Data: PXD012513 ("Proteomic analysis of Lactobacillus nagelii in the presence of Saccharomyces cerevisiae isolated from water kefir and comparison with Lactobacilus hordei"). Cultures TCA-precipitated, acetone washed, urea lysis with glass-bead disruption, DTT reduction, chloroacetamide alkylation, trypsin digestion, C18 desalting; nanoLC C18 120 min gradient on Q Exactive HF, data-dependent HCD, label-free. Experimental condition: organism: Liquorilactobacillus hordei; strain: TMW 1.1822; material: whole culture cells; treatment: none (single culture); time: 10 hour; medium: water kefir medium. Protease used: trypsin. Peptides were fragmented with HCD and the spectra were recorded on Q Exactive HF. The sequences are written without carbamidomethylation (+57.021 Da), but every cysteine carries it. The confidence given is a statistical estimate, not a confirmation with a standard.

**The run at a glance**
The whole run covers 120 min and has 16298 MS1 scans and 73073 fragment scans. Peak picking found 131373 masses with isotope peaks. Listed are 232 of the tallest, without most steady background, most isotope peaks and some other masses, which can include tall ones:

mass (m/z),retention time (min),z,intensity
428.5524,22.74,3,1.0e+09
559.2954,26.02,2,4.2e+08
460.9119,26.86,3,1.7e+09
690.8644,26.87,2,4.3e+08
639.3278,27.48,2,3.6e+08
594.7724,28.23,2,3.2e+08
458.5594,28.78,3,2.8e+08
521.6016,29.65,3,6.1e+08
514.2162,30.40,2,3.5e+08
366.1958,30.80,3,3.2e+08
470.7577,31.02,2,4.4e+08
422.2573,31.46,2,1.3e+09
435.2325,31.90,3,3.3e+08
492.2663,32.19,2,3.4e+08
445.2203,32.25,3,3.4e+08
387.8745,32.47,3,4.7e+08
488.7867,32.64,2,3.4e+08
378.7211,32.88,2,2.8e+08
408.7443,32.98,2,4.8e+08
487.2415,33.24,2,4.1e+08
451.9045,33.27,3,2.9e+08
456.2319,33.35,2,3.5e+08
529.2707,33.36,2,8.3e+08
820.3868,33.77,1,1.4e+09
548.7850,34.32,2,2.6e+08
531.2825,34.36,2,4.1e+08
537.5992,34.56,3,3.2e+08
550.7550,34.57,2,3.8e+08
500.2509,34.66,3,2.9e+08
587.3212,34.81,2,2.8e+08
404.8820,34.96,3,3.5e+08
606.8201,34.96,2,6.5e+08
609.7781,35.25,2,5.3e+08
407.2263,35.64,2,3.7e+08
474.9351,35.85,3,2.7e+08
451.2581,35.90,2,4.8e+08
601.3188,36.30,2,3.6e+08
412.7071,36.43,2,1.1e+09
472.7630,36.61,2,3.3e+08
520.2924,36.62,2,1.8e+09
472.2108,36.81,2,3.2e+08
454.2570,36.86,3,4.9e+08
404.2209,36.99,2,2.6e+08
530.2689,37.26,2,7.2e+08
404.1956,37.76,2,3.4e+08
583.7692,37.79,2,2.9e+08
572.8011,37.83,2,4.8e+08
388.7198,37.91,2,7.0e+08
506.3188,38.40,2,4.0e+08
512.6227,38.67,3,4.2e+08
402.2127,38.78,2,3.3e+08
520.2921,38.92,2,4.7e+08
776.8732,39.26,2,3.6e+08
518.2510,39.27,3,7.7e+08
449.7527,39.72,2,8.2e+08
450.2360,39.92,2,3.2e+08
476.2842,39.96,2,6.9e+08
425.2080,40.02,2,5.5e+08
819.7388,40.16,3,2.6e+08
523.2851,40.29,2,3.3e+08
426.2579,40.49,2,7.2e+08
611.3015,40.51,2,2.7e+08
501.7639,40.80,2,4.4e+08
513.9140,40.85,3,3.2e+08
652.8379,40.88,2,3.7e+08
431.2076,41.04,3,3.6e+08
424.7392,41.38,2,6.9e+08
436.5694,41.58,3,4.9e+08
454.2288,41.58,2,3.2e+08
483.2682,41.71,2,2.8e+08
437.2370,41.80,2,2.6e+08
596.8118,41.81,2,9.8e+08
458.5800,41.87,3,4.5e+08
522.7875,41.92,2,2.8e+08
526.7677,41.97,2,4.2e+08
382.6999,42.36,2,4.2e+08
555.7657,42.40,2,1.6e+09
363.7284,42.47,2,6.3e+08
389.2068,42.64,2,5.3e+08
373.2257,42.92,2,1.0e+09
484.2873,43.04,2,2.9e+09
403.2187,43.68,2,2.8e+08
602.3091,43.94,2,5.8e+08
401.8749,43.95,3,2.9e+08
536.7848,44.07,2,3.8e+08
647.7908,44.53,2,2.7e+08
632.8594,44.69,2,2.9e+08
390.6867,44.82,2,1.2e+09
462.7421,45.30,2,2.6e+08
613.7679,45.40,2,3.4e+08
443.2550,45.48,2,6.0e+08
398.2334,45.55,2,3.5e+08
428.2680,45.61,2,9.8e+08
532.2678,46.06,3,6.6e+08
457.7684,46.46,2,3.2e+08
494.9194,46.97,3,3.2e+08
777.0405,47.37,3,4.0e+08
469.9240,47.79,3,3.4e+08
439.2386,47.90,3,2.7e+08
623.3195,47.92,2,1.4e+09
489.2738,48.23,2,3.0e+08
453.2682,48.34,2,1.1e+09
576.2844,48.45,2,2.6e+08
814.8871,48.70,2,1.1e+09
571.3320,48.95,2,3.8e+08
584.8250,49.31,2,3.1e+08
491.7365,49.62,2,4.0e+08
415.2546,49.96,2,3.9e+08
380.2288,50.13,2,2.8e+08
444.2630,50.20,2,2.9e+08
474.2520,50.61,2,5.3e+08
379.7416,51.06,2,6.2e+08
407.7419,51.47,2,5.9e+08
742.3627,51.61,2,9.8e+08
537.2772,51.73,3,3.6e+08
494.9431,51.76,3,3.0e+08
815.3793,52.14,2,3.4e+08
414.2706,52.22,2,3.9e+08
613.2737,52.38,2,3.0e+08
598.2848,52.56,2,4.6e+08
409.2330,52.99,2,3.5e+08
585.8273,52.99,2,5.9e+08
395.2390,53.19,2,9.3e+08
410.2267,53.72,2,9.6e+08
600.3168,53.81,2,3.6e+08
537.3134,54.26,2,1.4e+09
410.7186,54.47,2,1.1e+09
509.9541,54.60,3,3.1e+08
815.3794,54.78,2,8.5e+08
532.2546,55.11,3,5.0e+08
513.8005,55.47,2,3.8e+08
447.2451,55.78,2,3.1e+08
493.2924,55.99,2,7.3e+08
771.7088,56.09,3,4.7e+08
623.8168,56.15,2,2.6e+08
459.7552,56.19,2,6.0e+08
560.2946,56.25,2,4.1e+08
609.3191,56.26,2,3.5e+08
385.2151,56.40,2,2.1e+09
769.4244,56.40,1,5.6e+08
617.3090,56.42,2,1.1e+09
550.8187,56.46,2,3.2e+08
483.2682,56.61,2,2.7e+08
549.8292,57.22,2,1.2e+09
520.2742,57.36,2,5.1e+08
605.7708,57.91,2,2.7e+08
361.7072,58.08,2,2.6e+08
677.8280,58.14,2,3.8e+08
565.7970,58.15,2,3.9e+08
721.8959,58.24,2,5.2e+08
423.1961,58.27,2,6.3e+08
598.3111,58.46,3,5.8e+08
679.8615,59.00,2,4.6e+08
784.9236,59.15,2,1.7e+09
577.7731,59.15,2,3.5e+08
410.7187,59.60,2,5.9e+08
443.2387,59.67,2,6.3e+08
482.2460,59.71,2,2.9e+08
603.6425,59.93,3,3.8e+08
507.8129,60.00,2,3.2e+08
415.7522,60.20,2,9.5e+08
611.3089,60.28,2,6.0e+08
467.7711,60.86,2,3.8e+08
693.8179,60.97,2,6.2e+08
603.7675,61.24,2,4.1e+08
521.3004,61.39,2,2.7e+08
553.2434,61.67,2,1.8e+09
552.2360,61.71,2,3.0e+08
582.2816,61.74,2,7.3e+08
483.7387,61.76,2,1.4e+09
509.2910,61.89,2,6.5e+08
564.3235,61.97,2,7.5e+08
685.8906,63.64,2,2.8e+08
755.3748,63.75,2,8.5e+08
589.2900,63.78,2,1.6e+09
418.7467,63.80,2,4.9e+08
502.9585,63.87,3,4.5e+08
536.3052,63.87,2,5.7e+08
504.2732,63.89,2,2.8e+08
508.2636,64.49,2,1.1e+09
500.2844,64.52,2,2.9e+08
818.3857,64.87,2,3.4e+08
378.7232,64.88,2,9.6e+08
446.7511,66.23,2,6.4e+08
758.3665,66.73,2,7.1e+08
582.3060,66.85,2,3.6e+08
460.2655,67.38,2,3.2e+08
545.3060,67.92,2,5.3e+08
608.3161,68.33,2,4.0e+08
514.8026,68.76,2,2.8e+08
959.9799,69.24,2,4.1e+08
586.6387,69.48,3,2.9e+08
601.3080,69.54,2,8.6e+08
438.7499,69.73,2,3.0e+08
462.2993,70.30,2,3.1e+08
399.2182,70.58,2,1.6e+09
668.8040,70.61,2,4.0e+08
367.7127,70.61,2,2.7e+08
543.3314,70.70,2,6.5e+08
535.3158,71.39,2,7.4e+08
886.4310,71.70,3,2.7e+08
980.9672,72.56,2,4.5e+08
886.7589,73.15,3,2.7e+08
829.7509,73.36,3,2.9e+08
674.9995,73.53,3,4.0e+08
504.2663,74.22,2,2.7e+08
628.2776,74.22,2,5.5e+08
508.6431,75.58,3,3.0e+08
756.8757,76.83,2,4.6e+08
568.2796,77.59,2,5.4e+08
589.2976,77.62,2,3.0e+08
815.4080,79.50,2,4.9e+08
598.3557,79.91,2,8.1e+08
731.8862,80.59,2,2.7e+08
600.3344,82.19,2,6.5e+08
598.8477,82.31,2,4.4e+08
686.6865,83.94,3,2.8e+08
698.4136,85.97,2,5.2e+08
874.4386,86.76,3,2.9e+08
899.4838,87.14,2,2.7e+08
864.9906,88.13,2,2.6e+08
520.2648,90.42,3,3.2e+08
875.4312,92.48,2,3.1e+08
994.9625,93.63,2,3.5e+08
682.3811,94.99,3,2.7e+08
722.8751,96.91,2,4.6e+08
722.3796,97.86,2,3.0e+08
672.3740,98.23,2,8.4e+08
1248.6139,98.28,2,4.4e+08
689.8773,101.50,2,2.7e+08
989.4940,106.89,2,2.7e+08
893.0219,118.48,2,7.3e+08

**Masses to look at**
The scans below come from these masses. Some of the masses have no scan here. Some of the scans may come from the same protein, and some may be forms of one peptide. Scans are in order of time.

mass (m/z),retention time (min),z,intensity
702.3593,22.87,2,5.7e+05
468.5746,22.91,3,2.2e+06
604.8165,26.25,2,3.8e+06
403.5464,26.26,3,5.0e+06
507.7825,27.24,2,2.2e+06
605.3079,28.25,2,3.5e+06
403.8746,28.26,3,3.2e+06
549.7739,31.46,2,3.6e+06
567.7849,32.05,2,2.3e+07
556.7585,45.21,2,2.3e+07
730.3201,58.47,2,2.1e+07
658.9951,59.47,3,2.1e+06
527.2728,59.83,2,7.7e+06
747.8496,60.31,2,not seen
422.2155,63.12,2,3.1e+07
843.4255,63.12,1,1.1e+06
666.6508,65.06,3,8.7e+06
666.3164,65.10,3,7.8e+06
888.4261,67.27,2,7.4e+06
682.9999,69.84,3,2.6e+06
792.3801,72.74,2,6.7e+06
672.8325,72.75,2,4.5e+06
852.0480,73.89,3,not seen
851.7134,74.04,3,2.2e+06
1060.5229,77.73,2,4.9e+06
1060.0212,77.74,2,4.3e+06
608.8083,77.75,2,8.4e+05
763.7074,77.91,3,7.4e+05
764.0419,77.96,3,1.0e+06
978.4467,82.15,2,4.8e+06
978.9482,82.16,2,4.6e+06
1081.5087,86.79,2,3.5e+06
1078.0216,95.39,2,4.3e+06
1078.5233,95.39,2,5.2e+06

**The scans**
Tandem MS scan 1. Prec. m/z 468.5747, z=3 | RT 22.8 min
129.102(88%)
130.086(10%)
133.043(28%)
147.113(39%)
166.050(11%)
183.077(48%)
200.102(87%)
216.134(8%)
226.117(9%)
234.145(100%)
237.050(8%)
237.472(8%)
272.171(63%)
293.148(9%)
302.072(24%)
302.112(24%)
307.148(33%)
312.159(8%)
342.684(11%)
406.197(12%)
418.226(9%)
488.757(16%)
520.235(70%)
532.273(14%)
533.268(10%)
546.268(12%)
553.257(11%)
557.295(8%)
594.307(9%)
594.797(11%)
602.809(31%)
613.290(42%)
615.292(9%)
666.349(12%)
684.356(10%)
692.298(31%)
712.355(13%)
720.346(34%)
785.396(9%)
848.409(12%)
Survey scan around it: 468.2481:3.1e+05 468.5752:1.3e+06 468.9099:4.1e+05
What it could be:
#1 AQIDKQTVNGDSK (high, 99%)
Peak assignments:
mz,ion
129.102,y1-H2O
130.086,y1-NH3
147.113,y1
183.077,b2-NH3
200.102,b2
216.134,y2-H2O
234.145,y2
342.684,b6++
406.197,y4
488.757,y9++
520.235,y5
546.268,y10++
602.809,y11++
666.349,b6-H2O
684.356,b6
720.346,y7
848.409,y8
Probably co-isolated: CQRPAVCNAAEK (3+, m/z 468.55): y4 418.226, y5 532.273, b5 613.290, y6 692.298, b6 712.355

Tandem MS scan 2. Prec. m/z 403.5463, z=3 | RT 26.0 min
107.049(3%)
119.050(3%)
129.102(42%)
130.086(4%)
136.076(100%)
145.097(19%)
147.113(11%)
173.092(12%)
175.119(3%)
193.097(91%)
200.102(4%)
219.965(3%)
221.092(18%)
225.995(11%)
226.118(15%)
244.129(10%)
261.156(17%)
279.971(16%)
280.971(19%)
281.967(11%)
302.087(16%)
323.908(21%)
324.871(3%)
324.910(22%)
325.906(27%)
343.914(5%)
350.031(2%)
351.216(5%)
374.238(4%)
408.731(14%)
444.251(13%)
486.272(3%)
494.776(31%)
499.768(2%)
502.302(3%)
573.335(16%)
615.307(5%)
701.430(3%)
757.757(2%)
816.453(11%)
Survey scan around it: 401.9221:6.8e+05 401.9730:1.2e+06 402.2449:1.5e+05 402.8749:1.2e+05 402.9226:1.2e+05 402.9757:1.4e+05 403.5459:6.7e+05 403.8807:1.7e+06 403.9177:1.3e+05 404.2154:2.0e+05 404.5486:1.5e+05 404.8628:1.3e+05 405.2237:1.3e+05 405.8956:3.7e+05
What it could be:
#1 GYTADKAQINK (high, 99%)
Peak assignments:
mz,ion
129.102,y1-H2O
130.086,y1-NH3
136.076,immonium Y
145.097,int(TA-CO)
147.113,y1
173.092,int(TA)
193.097,a2
200.102,int(AQ)
221.092,b2
244.129,y2-NH3
261.156,y2
351.216,y6++
374.238,y3
408.731,y7++
444.251,y8++
494.776,y9++
502.302,y4
573.335,y5
701.430,y6
816.453,y7

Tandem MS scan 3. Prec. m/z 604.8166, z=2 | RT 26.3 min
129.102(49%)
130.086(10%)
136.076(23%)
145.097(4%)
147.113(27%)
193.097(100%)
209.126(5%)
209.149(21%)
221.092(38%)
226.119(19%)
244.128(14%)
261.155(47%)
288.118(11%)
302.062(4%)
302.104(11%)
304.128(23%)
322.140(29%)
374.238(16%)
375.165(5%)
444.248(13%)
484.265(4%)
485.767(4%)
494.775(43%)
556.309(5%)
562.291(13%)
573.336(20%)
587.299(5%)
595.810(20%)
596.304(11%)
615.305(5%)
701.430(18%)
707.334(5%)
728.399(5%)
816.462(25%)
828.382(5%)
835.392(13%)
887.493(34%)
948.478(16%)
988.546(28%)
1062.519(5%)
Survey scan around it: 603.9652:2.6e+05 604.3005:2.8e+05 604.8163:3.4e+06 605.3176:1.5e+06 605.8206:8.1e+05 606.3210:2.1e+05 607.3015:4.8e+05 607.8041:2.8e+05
The same neutral mass as scan 2, in a different charge state and at about the same time. Recurring here: scan 2's y1, y2, y3, y5, y6, y7, y8++ and y9++.
What it could be:
#1 GYTADKAQINK (high, 99%)
Peak assignments:
mz,ion
129.102,y1-H2O
130.086,y1-NH3
136.076,immonium Y
147.113,y1
193.097,a2
221.092,b2
244.128,y2-NH3
261.155,y2
288.118,int(TAD)
304.128,b3-H2O
322.140,b3
374.238,y3
375.165,b4-H2O
444.248,y8++
485.767,y9-H2O++
494.775,y9++
556.309,y5-NH3
573.336,y5
595.810,parent-H2O++
596.304,parent-NH3++
701.430,y6
707.334,b7
816.462,y7
835.392,b8
887.493,y8
948.478,b9
988.546,y9
1062.519,b10

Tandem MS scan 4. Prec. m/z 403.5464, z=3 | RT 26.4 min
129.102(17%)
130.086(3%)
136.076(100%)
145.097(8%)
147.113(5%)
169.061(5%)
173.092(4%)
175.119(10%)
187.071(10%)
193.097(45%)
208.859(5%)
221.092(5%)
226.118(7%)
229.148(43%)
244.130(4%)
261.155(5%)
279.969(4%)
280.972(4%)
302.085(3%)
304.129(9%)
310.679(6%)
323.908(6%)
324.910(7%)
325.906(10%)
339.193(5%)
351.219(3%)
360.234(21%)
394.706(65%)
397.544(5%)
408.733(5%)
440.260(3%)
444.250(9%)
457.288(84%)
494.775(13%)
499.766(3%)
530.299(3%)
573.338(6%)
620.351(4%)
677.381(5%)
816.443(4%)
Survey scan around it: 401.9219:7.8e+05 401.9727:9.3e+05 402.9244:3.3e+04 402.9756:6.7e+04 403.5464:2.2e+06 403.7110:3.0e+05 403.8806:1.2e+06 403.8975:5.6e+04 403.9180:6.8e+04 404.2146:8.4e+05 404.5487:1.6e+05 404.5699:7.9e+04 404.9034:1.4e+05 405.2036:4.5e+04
Same precursor as scan 2 and at about the same time. Shared peaks include that scan's b2, y1, y2, y5, y6++, y7++, y8++ and y9++.
What it could be:
#1 GYTADKAQINK (high, 99%)
Peak assignments:
mz,ion
129.102,y1-H2O
130.086,y1-NH3
136.076,immonium Y
147.113,y1
193.097,a2
221.092,b2
244.130,y2-NH3
261.155,y2
304.129,b3-H2O
351.219,y6++
397.544,parent-H2O+++
408.733,y7++
444.250,y8++
494.775,y9++
573.338,y5

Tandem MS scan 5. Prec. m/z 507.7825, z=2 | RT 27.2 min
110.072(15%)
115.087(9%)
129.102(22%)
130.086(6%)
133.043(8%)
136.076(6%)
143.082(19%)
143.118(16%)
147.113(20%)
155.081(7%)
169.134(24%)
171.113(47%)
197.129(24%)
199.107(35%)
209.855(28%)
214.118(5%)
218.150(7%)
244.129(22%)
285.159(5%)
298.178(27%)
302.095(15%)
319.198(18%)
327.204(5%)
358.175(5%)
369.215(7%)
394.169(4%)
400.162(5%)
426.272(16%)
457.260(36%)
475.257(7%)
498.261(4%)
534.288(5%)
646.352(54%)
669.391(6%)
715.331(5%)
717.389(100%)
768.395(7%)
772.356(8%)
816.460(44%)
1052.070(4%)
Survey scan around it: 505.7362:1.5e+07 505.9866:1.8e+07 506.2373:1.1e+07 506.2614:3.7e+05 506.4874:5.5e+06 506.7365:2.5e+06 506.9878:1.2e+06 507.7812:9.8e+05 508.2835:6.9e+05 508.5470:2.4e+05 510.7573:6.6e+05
What it could be:
#1 TPVAGGNVTAK (high, 99%)
Peak assignments:
mz,ion
129.102,y1-H2O
130.086,y1-NH3
147.113,y1
169.134,int(PV-CO)
171.113,a2
197.129,int(PV)
199.107,b2
214.118,int(NV)
218.150,y2
285.159,int(VAGG)
298.178,b3
319.198,y3
369.215,b4
457.260,y10++
646.352,y7
717.389,y8
816.460,y9

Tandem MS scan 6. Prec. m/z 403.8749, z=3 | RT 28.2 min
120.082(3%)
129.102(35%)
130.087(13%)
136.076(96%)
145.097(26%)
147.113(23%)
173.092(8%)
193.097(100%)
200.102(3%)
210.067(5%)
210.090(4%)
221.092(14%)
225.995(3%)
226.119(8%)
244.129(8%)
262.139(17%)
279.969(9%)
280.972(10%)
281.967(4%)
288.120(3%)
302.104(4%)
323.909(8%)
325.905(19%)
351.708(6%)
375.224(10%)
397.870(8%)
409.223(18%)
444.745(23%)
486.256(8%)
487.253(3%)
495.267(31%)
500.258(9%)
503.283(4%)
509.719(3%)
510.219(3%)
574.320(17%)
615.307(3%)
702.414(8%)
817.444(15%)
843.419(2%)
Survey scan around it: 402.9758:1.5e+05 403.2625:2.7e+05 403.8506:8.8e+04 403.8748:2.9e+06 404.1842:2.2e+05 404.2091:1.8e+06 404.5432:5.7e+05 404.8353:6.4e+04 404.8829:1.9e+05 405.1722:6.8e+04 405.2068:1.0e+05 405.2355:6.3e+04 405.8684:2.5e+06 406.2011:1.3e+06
What it could be:
#1 GYTADKAQIDK (high, 99%)
Peak assignments:
mz,ion
129.102,y1-H2O
130.087,y1-NH3
136.076,immonium Y
145.097,int(TA-CO)
147.113,y1
173.092,int(TA)
193.097,a2
200.102,int(AQ)
221.092,b2
244.129,y2-H2O
262.139,y2
288.120,int(TAD)
351.708,y6++
375.224,y3
397.870,parent-H2O+++
409.223,y7++
444.745,y8++
486.256,y4-NH3
495.267,y9++
503.283,y4
574.320,y5
702.414,y6
817.444,y7

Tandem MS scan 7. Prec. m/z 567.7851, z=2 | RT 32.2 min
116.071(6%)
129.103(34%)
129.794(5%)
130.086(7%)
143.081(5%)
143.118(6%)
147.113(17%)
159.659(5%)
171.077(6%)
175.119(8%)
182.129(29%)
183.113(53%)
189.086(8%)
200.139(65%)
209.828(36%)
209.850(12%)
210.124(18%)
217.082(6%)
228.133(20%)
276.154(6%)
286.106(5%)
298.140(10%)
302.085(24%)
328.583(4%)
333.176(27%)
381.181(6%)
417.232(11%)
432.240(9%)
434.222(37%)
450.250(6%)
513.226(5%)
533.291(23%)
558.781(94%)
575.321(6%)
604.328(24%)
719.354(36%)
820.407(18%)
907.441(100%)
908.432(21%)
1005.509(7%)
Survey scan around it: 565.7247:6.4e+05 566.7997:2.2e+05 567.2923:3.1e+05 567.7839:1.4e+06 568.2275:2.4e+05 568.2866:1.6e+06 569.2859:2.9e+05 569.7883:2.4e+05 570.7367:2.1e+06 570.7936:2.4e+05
What it could be:
#1 QVSTDAVTGEK (high, 99%)
Peak assignments:
mz,ion
129.103,y1-H2O
130.086,y1-NH3
147.113,y1
171.077,int(ST-H2O)
189.086,int(ST)
200.139,a2
210.124,b2-H2O
217.082,int(TD)
228.133,b2
276.154,y2
298.140,b3-NH3
333.176,y3
434.222,y4
513.226,b5-H2O
533.291,y5
558.781,parent-H2O++
604.328,y6
719.354,y7
820.407,y8
907.441,y9

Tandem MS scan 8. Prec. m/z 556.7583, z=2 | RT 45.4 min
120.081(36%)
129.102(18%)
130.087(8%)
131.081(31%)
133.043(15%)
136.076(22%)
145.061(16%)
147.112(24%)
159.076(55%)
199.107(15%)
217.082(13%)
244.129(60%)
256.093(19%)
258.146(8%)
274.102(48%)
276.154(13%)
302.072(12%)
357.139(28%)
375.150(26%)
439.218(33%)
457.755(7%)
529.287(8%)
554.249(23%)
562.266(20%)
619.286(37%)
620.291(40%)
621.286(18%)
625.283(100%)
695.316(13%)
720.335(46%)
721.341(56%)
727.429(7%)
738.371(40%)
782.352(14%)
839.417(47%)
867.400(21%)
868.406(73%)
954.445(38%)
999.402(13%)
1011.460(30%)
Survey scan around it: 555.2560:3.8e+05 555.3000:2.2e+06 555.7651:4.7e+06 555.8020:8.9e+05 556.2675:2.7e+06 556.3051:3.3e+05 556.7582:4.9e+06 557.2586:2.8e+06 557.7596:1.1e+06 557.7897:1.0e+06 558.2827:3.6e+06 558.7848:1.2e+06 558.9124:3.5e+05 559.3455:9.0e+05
What it could be:
#1 TGDTIADYEK (high, 99%)
Peak assignments:
mz,ion
129.102,y1-H2O
130.087,y1-NH3
131.081,a2
136.076,immonium Y
147.112,y1
159.076,b2
217.082,int(DT)
256.093,b3-H2O
258.146,y2-H2O
274.102,b3
276.154,y2
357.139,b4-H2O
375.150,b4
439.218,y3
554.249,y4
625.283,y5
721.341,y6-NH3
738.371,y6
839.417,y7
954.445,y8
1011.460,y9

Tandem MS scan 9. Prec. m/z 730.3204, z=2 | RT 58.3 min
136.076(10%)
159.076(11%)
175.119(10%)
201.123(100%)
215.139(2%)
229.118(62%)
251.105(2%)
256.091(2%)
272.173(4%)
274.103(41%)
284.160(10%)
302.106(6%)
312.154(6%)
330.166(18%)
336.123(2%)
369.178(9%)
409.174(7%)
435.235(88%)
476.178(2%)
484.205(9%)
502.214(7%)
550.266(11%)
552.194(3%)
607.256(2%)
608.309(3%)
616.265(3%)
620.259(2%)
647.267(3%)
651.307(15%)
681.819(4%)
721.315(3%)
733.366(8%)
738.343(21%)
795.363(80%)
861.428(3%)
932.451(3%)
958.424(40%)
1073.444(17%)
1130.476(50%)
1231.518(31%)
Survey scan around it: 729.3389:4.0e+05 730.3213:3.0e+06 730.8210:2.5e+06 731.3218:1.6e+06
What it could be:
#1 DLTGDYGSTDPYR (high, 99%)
Peak assignments:
mz,ion
136.076,immonium Y
159.076,int(TG)
175.119,y1
201.123,a2
215.139,int(LT)
229.118,b2
256.091,int(TGD-H2O)
274.103,int(TGD)
312.154,b3-H2O
330.166,b3
369.178,b4-H2O
409.174,int(YGST)
435.235,y3
484.205,b5-H2O
502.214,b5
550.266,y4
607.256,y11-H2O++
616.265,y11++
647.267,b6-H2O
651.307,y5
721.315,parent-H2O++
738.343,y6
795.363,y7
958.424,y8
1073.444,y9
1130.476,y10
1231.518,y11

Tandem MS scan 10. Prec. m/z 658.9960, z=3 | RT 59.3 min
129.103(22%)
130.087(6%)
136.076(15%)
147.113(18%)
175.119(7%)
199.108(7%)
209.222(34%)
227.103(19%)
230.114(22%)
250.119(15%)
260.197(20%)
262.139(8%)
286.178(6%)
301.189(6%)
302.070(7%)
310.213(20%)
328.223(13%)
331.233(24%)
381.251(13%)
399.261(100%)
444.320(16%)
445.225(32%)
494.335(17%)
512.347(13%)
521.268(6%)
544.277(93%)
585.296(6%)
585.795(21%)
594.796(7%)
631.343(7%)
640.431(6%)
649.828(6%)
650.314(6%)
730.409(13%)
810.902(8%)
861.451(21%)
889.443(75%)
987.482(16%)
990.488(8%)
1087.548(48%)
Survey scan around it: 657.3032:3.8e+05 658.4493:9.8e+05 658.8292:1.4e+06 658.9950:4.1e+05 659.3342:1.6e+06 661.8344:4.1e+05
What it could be:
#1 AKTATLDDNGVPTEAGWTK (low, 60%)
#2 none of these (low, 40%)
Peak assignments:
mz,ion
129.103,y1-H2O
130.087,y1-NH3
147.113,y1
286.178,int(ATL)
301.189,b3
445.225,y8++
889.443,y8
987.482,b10

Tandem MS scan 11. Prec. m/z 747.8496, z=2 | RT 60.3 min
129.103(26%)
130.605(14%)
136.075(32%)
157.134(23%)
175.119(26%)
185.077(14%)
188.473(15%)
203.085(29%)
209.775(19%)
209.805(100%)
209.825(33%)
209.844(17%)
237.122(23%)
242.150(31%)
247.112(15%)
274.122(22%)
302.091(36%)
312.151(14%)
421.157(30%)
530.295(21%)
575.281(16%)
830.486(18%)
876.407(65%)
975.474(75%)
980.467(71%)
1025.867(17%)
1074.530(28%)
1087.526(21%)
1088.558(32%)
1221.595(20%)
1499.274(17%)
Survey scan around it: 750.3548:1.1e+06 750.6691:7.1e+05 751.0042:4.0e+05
What it could be:
#1 AMAM[+15.9949]VVSASTGYYK (fairly high, 90%)
Peak assignments:
mz,ion
129.103,y1-H2O
136.075,immonium Y
185.077,b2-H2O
203.085,b2
274.122,b3
421.157,b4
876.407,y8
975.474,y9
1074.530,y10
1221.595,y11

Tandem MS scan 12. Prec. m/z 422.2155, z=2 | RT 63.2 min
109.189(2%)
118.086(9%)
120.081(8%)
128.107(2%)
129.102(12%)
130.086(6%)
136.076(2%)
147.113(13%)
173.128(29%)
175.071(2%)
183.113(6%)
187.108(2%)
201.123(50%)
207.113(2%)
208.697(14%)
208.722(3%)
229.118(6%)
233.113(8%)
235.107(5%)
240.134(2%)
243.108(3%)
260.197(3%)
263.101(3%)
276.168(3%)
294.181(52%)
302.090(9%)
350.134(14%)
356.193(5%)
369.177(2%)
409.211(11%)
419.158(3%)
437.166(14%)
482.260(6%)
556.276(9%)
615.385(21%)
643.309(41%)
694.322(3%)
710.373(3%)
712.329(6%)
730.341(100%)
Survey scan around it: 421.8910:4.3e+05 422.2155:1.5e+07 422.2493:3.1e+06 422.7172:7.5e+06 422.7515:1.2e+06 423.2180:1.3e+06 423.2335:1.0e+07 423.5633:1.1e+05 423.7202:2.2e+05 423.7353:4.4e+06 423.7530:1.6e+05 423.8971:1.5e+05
What it could be:
#1 ISSFDFK (high, 99%)
Peak assignments:
mz,ion
120.081,immonium F
129.102,y1-H2O
130.086,y1-NH3
147.113,y1
173.128,a2
175.071,int(SS)
183.113,b2-H2O
201.123,b2
207.113,int(SF-CO)
235.107,int(SF)
263.101,int(FD)
276.168,y2-H2O
294.181,y2
350.134,int(SFD)
409.211,y3
437.166,int(SSFD)
556.276,y4
643.309,y5
712.329,y6-H2O
730.341,y6

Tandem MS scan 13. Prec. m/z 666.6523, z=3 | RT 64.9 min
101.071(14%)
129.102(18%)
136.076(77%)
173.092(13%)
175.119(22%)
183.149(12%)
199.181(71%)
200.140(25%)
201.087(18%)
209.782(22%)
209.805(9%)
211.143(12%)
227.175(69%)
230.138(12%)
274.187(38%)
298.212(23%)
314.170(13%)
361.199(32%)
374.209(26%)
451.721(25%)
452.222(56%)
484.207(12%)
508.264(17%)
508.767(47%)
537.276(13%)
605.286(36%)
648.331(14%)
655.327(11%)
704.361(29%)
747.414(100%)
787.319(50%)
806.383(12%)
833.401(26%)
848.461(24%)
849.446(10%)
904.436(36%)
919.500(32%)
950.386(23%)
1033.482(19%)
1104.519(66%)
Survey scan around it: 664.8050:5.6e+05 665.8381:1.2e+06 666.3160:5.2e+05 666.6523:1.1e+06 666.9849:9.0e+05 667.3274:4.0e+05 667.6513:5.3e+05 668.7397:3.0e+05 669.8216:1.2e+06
What it could be:
#1 NGDKAADDYQATPLNFTR as its M+1 isotope (fairly high, 90%)
Peak assignments:
mz,ion
101.071,immonium Q
136.076,immonium Y
175.119,y1
374.209,y6++
537.276,y4
747.414,y6
787.319,b8
848.461,y7
904.436,y16-H2O++
919.500,y8
950.386,b9

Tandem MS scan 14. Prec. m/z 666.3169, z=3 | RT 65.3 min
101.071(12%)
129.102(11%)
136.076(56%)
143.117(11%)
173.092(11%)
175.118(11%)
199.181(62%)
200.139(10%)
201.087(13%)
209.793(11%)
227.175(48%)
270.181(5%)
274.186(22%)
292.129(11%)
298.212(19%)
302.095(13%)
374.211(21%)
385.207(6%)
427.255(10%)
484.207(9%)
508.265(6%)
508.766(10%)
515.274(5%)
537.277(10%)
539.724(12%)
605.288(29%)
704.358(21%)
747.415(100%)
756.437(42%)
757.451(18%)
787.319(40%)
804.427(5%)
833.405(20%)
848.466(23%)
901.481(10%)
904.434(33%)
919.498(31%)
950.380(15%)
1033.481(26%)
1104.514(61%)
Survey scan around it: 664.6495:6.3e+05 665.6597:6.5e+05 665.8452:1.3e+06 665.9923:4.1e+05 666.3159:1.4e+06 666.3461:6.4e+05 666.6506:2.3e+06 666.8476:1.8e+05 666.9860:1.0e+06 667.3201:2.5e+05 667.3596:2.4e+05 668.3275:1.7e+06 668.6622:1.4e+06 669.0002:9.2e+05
What it could be:
#1 NGDKAADDYQATPLNFTR (fairly high, 90%)
Peak assignments:
mz,ion
101.071,immonium Q
136.076,immonium Y
173.092,int(AT)
175.118,y1
200.139,int(KA)
292.129,int(YQ)
374.211,y6++
515.274,y9-H2O++
537.277,y4
539.724,b10++
747.415,y6
787.319,b8
848.466,y7
901.481,y8-H2O
904.434,y16-H2O++
919.498,y8
950.380,b9
Probably co-isolated: ILAEAEVSEDVR (2+, m/z 665.84): b2 227.175, y2 274.186, b3 298.212, b4 427.255, y5 605.288, y6 704.358, y9 1033.481, y10 1104.514

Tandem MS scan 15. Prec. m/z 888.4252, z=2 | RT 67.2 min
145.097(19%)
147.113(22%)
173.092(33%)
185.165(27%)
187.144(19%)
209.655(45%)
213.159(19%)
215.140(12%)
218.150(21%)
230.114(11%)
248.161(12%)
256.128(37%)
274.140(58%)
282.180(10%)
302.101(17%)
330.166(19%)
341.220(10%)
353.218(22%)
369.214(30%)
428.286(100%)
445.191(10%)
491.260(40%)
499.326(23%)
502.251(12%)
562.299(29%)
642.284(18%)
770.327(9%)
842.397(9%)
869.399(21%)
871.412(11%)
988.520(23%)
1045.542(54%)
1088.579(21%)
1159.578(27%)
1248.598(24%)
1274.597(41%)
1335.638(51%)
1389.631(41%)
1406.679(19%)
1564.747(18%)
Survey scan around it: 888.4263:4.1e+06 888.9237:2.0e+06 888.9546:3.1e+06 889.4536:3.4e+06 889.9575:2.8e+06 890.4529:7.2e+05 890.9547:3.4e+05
What it could be:
#1 TATLDDNGVPTEAGWTK (high, 99%)
Peak assignments:
mz,ion
145.097,a2
147.113,y1
173.092,b2
187.144,int(TL-CO)
215.140,int(TL)
248.161,y2
256.128,b3-H2O
274.140,b3
330.166,int(TLD)
369.214,b4-H2O
445.191,int(TLDD)
491.260,y4
502.251,b5
562.299,y5
770.327,b8-H2O
869.399,b9-H2O
988.520,y9
1045.542,y10
1159.578,y11
1274.597,y12
1389.631,y13
Probably co-isolated: IVSAASCTTNCLAPLAK (2+, m/z 888.95): b2 213.159, y2 218.150, y4 428.286, y5 499.326, y10 1088.579, y12 1335.638, y13 1406.679, y15 1564.747

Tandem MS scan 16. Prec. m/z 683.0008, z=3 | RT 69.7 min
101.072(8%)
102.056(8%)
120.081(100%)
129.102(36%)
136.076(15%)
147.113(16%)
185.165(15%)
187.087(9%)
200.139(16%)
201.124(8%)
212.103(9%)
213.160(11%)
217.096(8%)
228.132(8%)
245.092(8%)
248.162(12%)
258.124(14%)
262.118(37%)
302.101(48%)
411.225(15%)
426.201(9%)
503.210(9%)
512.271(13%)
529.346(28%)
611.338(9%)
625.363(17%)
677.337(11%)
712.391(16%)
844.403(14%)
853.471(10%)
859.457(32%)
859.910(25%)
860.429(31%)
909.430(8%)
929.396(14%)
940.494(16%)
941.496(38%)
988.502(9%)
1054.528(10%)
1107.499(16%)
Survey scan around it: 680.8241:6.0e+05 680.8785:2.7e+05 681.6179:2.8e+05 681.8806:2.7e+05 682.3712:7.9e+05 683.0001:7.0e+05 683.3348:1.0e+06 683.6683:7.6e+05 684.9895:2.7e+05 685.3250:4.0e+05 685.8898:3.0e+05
What it could be:
#1 QTVN[+0.9840]GDSKDLEFTVTYTK (fairly high, 90%)
Peak assignments:
mz,ion
101.072,a1
102.056,immonium E
120.081,immonium F
129.102,y1-H2O
136.076,immonium Y
147.113,y1
201.124,int(TV)
212.103,b2-H2O
248.162,y2
411.225,y3
426.201,b4-H2O
512.271,y4
611.338,y5
712.391,y6
859.457,y7
859.910,y15++
909.430,y16++
929.396,b9-NH3
988.502,y8

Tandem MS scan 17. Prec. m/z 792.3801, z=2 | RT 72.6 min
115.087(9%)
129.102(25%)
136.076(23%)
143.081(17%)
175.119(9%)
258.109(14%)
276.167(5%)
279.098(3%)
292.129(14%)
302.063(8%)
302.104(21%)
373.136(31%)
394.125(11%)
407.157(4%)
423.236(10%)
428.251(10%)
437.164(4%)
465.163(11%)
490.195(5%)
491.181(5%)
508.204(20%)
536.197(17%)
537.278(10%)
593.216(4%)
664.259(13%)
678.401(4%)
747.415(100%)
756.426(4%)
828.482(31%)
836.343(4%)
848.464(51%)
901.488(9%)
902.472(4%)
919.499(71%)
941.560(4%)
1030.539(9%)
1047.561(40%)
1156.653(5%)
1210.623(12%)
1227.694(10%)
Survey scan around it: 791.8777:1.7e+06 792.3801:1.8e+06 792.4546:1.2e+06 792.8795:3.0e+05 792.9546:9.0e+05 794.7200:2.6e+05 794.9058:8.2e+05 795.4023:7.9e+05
What it could be:
#1 AADDYQATPLNFTR as its M+1 isotope (high, 99%)
Peak assignments:
mz,ion
115.087,a2
136.076,immonium Y
143.081,b2
175.119,y1
258.109,b3
276.167,y2
279.098,int(DY)
292.129,int(YQ)
373.136,b4
394.125,int(DDY)
407.157,int(DYQ)
423.236,y3
465.163,int(ADDY)
508.204,a5
536.197,b5
537.278,y4
664.259,b6
747.415,y6
836.343,b8
848.464,y7
901.488,y8-H2O
902.472,y8-NH3
919.499,y8
1030.539,y9-NH3
1047.561,y9
1210.623,y10

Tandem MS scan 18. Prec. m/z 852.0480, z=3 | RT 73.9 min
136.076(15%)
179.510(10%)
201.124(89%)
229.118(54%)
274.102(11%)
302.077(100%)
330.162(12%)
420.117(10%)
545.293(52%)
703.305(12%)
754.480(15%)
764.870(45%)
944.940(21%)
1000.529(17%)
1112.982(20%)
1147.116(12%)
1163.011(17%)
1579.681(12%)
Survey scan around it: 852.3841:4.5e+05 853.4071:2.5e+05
What it could be:
#1 DLTGDYGSTDPYRTGDTIADYEK as its M+1 isotope (low, 60%)
#2 none of these (low, 40%)
Peak assignments:
mz,ion
136.076,immonium Y
201.124,a2
229.118,b2
274.102,int(TGD)
330.162,b3
764.870,y13++
944.940,y17++
1163.011,y21++

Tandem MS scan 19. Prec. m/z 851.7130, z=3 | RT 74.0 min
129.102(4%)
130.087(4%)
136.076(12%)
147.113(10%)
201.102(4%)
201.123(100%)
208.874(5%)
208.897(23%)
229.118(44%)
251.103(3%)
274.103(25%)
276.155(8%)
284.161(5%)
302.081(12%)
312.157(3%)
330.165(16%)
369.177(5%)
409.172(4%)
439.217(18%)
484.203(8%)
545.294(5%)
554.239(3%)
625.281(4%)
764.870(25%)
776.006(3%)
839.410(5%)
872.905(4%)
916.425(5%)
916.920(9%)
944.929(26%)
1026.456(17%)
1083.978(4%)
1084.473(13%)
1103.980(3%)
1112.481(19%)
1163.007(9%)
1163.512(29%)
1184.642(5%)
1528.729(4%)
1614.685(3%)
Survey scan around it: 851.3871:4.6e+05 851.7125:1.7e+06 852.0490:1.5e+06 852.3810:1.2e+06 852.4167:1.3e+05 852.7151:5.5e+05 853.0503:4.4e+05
Against scan 9, the neutral mass is about 1093.49 Da heavier. Shared peaks include that scan's b2 and b3. Shifted by that mass, divided by the ion's charge: scan 9's y3 to 1528.729 (y13 here), y11++ to 1163.007 (y21++ here).
What it could be:
#1 DLTGDYGSTDPYRTGDTIADYEK (high, 99%)
Peak assignments:
mz,ion
129.102,y1-H2O
130.087,y1-NH3
136.076,immonium Y
147.113,y1
201.123,a2
229.118,b2
274.103,int(TGD)
276.155,y2
312.157,b3-H2O
330.165,b3
369.177,b4-H2O
409.172,int(YGST)
439.217,y3
484.203,b5-H2O
554.239,y4
625.281,y5
764.870,y13++
839.410,y7
872.905,y15++
916.425,y16++
916.920,y16++ isotope
944.929,y17++
1026.456,y18++
1083.978,y19++
1103.980,y20-NH3++
1112.481,y20++
1163.007,y21++
1528.729,y13

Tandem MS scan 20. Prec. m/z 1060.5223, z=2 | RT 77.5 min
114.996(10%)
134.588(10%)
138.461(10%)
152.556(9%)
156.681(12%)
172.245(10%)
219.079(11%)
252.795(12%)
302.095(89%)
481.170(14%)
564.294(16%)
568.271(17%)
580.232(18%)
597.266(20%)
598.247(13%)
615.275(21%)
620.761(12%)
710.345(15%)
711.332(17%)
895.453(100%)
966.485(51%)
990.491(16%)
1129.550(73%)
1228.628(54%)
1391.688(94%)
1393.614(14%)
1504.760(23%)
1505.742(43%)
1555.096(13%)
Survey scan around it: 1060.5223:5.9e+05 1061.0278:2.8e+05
What it could be:
#1 AGDNGTVIYVYAPAYTQTSK as its M+1 isotope (fairly high, 90%)
Peak assignments:
mz,ion
564.294,y5
597.266,b7-H2O
598.247,b7-NH3
615.275,b7
710.345,b8-H2O
711.332,b8-NH3
895.453,y8
966.485,y9
990.491,b10
1129.550,y10
1228.628,y11
1391.688,y12
1504.760,y13

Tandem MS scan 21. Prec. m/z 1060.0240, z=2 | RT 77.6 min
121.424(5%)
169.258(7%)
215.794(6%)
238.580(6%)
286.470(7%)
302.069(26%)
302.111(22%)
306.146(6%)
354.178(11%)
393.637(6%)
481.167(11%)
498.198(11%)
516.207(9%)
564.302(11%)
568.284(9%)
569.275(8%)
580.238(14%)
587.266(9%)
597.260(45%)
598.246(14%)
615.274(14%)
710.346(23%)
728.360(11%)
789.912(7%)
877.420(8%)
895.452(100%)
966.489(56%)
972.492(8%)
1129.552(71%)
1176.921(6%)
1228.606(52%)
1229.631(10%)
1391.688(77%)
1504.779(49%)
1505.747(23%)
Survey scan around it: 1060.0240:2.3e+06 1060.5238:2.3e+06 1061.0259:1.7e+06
What it could be:
#1 AGDNGTVIYVYAPAYTQTSK (fairly high, 90%)
Peak assignments:
mz,ion
498.198,b6-H2O
516.207,b6
564.302,y5
597.260,b7-H2O
598.246,b7-NH3
615.274,b7
710.346,b8-H2O
728.360,b8
895.452,y8
966.489,y9
972.492,b10-H2O
1129.552,y10
1228.606,y11
1391.688,y12
1504.779,y13

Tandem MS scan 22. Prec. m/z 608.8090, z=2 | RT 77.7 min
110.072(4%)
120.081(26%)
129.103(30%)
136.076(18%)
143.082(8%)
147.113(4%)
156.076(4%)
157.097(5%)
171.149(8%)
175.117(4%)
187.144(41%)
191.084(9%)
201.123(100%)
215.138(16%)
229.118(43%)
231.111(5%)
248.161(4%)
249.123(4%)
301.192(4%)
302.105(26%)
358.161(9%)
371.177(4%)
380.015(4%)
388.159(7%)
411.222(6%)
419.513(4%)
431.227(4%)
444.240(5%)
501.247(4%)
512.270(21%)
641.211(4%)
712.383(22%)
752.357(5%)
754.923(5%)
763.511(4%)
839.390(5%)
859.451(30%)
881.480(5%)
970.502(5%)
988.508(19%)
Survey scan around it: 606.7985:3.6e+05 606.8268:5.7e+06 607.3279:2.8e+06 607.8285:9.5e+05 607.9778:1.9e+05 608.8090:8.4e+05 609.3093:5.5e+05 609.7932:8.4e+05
Against scan 16, this peptide measures about 830.38 Da lighter. The peaks in common include scan 16's y1, y2, y3, y4, y6, y7 and y8.
What it could be:
#1 DLEFTVTYTK (high, 99%)
Peak assignments:
mz,ion
120.081,immonium F
129.103,y1-H2O
136.076,immonium Y
147.113,y1
201.123,a2
229.118,b2
231.111,int(FT-H2O)
248.161,y2
249.123,int(FT)
358.161,b3
411.222,y3
512.270,y4
712.383,y6
859.451,y7
970.502,y8-H2O
988.508,y8

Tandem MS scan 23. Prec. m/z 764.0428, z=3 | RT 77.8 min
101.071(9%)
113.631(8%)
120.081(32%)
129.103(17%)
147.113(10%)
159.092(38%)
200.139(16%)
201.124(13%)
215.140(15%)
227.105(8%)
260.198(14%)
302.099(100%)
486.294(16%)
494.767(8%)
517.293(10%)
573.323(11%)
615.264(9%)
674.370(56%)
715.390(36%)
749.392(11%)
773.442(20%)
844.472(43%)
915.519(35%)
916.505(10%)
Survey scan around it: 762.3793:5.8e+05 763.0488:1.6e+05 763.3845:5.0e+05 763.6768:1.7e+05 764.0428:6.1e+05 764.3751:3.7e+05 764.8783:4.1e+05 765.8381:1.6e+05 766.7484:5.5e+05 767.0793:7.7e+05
What it could be:
#1 KTYGSWSSDQSFAAVTSPELK as its M+1 isotope (fairly high, 90%)
Peak assignments:
mz,ion
101.071,immonium Q
120.081,immonium F
129.103,y1-H2O
147.113,y1
159.092,immonium W
201.124,int(VT)
227.105,int(PE)
260.198,y2
486.294,y4
573.323,y5
674.370,y6
773.442,y7
844.472,y8
915.519,y9

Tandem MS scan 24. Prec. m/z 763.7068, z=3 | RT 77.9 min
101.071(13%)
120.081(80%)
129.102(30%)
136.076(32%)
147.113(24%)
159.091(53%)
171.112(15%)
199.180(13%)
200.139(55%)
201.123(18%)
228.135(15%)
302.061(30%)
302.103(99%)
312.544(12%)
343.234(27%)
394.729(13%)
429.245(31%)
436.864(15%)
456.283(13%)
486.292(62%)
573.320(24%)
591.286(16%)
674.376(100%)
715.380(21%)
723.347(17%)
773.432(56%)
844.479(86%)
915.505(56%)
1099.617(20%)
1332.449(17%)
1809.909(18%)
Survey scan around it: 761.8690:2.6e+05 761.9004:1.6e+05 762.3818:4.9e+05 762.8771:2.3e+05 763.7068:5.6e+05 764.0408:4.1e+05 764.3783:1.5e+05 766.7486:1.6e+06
What it could be:
#1 KTYGSWSSDQSFAAVTSPELK (fairly high, 90%)
Peak assignments:
mz,ion
101.071,immonium Q
120.081,immonium F
129.102,y1-H2O
136.076,immonium Y
147.113,y1
159.091,immonium W
171.112,int(AV)
201.123,int(VT)
486.292,y4
573.320,y5
674.376,y6
723.347,b6
773.432,y7
844.479,y8
915.505,y9

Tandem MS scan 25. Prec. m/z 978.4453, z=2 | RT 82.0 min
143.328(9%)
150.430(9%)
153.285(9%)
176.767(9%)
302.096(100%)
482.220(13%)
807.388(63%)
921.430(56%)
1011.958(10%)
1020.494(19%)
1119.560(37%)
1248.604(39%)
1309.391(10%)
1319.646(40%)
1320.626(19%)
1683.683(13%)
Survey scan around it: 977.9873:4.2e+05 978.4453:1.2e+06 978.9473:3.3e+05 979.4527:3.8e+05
What it could be:
#1 ADSTDFAEVVNPEVDGYK (fairly high, 90%)
Peak assignments:
mz,ion
482.220,y4
807.388,y7
921.430,y8
1020.494,y9
1119.560,y10
1248.604,y11
1319.646,y12

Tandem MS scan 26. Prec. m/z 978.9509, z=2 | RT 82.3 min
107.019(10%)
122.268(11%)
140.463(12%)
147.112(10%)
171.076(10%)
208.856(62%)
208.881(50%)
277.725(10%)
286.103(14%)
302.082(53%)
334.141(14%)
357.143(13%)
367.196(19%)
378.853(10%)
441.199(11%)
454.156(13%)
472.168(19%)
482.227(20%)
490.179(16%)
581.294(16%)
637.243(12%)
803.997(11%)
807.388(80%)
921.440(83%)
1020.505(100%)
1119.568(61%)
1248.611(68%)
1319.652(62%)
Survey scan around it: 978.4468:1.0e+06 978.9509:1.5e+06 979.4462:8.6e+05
What it could be:
#1 ADSTDFAEVVNPEVDGYK as its M+1 isotope (high, 99%)
Peak assignments:
mz,ion
147.112,y1
334.141,int(DFA)
357.143,b4-H2O
367.196,y3
441.199,int(PEVD)
472.168,b5-H2O
482.227,y4
490.179,b5
581.294,y5
637.243,b6
807.388,y7
921.440,y8
1020.505,y9
1119.568,y10
1248.611,y11
1319.652,y12

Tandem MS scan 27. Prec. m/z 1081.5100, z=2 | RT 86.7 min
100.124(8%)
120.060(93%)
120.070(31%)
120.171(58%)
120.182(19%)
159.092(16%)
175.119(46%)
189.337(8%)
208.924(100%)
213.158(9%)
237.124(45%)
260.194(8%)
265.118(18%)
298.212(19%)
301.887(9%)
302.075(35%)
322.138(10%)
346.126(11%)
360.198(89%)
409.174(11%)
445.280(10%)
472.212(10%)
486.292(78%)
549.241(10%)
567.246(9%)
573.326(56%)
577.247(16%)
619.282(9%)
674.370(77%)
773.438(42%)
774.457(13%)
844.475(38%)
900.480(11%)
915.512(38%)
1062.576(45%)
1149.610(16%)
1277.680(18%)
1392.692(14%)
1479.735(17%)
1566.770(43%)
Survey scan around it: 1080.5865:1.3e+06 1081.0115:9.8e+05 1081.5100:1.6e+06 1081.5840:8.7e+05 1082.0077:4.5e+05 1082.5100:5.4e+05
What it could be:
#1 TYGSWSSDQSFAAVTSPELK as its M+1 isotope (high, 99%)
Peak assignments:
mz,ion
159.092,immonium W
237.124,a2
260.194,y2
265.118,b2
322.138,b3
409.174,b4
486.292,y4
573.326,y5
577.247,b5-H2O
674.370,y6
773.438,y7
844.475,y8
915.512,y9
1062.576,y10
1149.610,y11
1277.680,y12
1392.692,y13
1479.735,y14
1566.770,y15

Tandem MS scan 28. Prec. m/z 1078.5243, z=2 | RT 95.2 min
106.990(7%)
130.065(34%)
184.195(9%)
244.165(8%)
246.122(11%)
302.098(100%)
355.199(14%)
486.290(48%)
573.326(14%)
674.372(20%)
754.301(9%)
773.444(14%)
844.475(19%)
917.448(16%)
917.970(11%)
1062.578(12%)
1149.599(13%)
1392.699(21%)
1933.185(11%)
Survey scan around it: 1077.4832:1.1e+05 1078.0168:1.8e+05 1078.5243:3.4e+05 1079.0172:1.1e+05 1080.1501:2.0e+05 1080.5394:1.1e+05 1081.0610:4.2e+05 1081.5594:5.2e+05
What it could be:
#1 TYGPWSADQSFAAVTSPELK as its M+1 isotope (fairly high, 90%)
Peak assignments:
mz,ion
486.290,y4
573.326,y5
674.372,y6
773.444,y7
844.475,y8
917.448,y17++
1062.578,y10
1149.599,y11
1392.699,y13

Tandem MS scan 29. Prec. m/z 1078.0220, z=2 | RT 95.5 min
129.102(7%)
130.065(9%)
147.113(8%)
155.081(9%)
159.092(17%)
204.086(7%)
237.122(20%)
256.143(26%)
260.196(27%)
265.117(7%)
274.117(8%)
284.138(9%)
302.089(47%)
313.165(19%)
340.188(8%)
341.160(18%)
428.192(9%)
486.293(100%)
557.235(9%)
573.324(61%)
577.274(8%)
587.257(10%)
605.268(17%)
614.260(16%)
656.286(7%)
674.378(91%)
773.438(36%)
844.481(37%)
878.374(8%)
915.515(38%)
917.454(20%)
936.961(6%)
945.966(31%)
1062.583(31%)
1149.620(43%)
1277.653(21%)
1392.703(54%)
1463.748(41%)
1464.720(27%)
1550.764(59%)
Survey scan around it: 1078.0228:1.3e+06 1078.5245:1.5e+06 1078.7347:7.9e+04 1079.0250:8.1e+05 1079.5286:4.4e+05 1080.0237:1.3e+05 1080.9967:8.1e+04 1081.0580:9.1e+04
What it could be:
#1 TYGPWSADQSFAAVTSPELK (high, 99%)
Peak assignments:
mz,ion
129.102,y1-H2O
147.113,y1
155.081,int(GP)
159.092,immonium W
237.122,a2
256.143,int(PW-CO)
260.196,y2
265.117,b2
274.117,int(WS)
284.138,int(PW)
340.188,int(PEL)
341.160,int(GPW)
428.192,int(GPWS)
486.293,y4
557.235,int(PWSAD)
573.324,y5
577.274,a5
587.257,b5-H2O
605.268,b5
674.378,y6
773.438,y7
844.481,y8
878.374,b8
915.515,y9
917.454,y17++
936.961,y18-H2O++
945.966,y18++
1062.583,y10
1149.620,y11
1277.653,y12
1392.703,y13
1463.748,y14
1550.764,y15

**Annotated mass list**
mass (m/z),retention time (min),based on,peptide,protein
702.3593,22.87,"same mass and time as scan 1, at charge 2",AQIDKQTVNGDSK,Gram-positive cocci surface proteins LPxTG domain-containing protein (A0A3S6QXX4)
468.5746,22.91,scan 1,AQIDKQTVNGDSK,Gram-positive cocci surface proteins LPxTG domain-containing protein (A0A3S6QXX4)
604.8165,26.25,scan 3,GYTADKAQINK,Gram-positive cocci surface proteins LPxTG domain-containing protein (A0A3S6QXX4)
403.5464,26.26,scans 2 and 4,GYTADKAQINK,Gram-positive cocci surface proteins LPxTG domain-containing protein (A0A3S6QXX4)
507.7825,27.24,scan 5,TPVAGGNVTAK,Gram-positive cocci surface proteins LPxTG domain-containing protein (A0A3S6QXX4)
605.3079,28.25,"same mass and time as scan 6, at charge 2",GYTADKAQIDK,Gram-positive cocci surface proteins LPxTG domain-containing protein (A0A3S6QXX4)
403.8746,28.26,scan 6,GYTADKAQIDK,Gram-positive cocci surface proteins LPxTG domain-containing protein (A0A3S6QXX4)
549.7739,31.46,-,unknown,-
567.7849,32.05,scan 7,QVSTDAVTGEK,Gram-positive cocci surface proteins LPxTG domain-containing protein (A0A3S6QXX4)
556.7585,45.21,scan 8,TGDTIADYEK,Gram-positive cocci surface proteins LPxTG domain-containing protein (A0A3S6QXX4)
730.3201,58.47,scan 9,DLTGDYGSTDPYR,Gram-positive cocci surface proteins LPxTG domain-containing protein (A0A3S6QXX4)
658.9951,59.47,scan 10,AKTATLDDNGVPTEAGWTK (uncertain),"Gram-positive cocci surface proteins LPxTG domain-containing protein (A0A3S6QXX4), if the peptide is right"
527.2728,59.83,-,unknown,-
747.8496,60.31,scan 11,AMAM[+15.9949]VVSASTGYYK,Gram-positive cocci surface proteins LPxTG domain-containing protein (A0A3S6QXX4)
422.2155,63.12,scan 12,ISSFDFK,Gram-positive cocci surface proteins LPxTG domain-containing protein (A0A3S6QXX4)
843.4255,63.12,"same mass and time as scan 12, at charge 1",ISSFDFK,Gram-positive cocci surface proteins LPxTG domain-containing protein (A0A3S6QXX4)
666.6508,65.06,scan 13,NGDKAADDYQATPLNFTR as its M+1 isotope,Gram-positive cocci surface proteins LPxTG domain-containing protein (A0A3S6QXX4)
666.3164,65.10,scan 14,NGDKAADDYQATPLNFTR,Gram-positive cocci surface proteins LPxTG domain-containing protein (A0A3S6QXX4)
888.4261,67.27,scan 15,TATLDDNGVPTEAGWTK,Gram-positive cocci surface proteins LPxTG domain-containing protein (A0A3S6QXX4)
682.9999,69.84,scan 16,QTVN[+0.9840]GDSKDLEFTVTYTK,Gram-positive cocci surface proteins LPxTG domain-containing protein (A0A3S6QXX4)
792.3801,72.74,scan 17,AADDYQATPLNFTR as its M+1 isotope,Gram-positive cocci surface proteins LPxTG domain-containing protein (A0A3S6QXX4)
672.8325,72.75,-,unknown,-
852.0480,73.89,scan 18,DLTGDYGSTDPYRTGDTIADYEK as its M+1 isotope (uncertain),"Gram-positive cocci surface proteins LPxTG domain-containing protein (A0A3S6QXX4), if the peptide is right"
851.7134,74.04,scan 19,DLTGDYGSTDPYRTGDTIADYEK,Gram-positive cocci surface proteins LPxTG domain-containing protein (A0A3S6QXX4)
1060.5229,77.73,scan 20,AGDNGTVIYVYAPAYTQTSK as its M+1 isotope,Gram-positive cocci surface proteins LPxTG domain-containing protein (A0A3S6QXX4)
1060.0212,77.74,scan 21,AGDNGTVIYVYAPAYTQTSK,Gram-positive cocci surface proteins LPxTG domain-containing protein (A0A3S6QXX4)
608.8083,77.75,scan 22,DLEFTVTYTK,Gram-positive cocci surface proteins LPxTG domain-containing protein (A0A3S6QXX4)
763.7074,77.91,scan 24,KTYGSWSSDQSFAAVTSPELK,Gram-positive cocci surface proteins LPxTG domain-containing protein (A0A3S6QXX4)
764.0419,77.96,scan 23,KTYGSWSSDQSFAAVTSPELK as its M+1 isotope,Gram-positive cocci surface proteins LPxTG domain-containing protein (A0A3S6QXX4)
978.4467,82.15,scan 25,ADSTDFAEVVNPEVDGYK,Gram-positive cocci surface proteins LPxTG domain-containing protein (A0A3S6QXX4)
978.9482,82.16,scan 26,ADSTDFAEVVNPEVDGYK as its M+1 isotope,Gram-positive cocci surface proteins LPxTG domain-containing protein (A0A3S6QXX4)
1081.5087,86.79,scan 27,TYGSWSSDQSFAAVTSPELK as its M+1 isotope,Gram-positive cocci surface proteins LPxTG domain-containing protein (A0A3S6QXX4)
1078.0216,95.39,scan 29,TYGPWSADQSFAAVTSPELK,Gram-positive cocci surface proteins LPxTG domain-containing protein (A0A3S6QXX4)
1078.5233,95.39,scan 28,TYGPWSADQSFAAVTSPELK as its M+1 isotope,Gram-positive cocci surface proteins LPxTG domain-containing protein (A0A3S6QXX4)

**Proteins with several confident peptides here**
- Scans 1, 2, 3, 4, 5, 6, 7, 8, 9, 11, 12, 13, 14, 15, 16, 17, 19, 20, 21, 22, 23, 24, 25, 26, 27, 28 and 29: 20 peptides of Gram-positive cocci surface proteins LPxTG domain-containing protein (BSQ49_12635, A0A3S6QXX4, Liquorilactobacillus hordei). These scans cover residues 487-500, 507-513, 582-601, 649-683, 863-885, 938-955, 966-1015, 1054-1103 and 1114-1124 of its 1271 residues. Scans 10 and 18 may belong here too.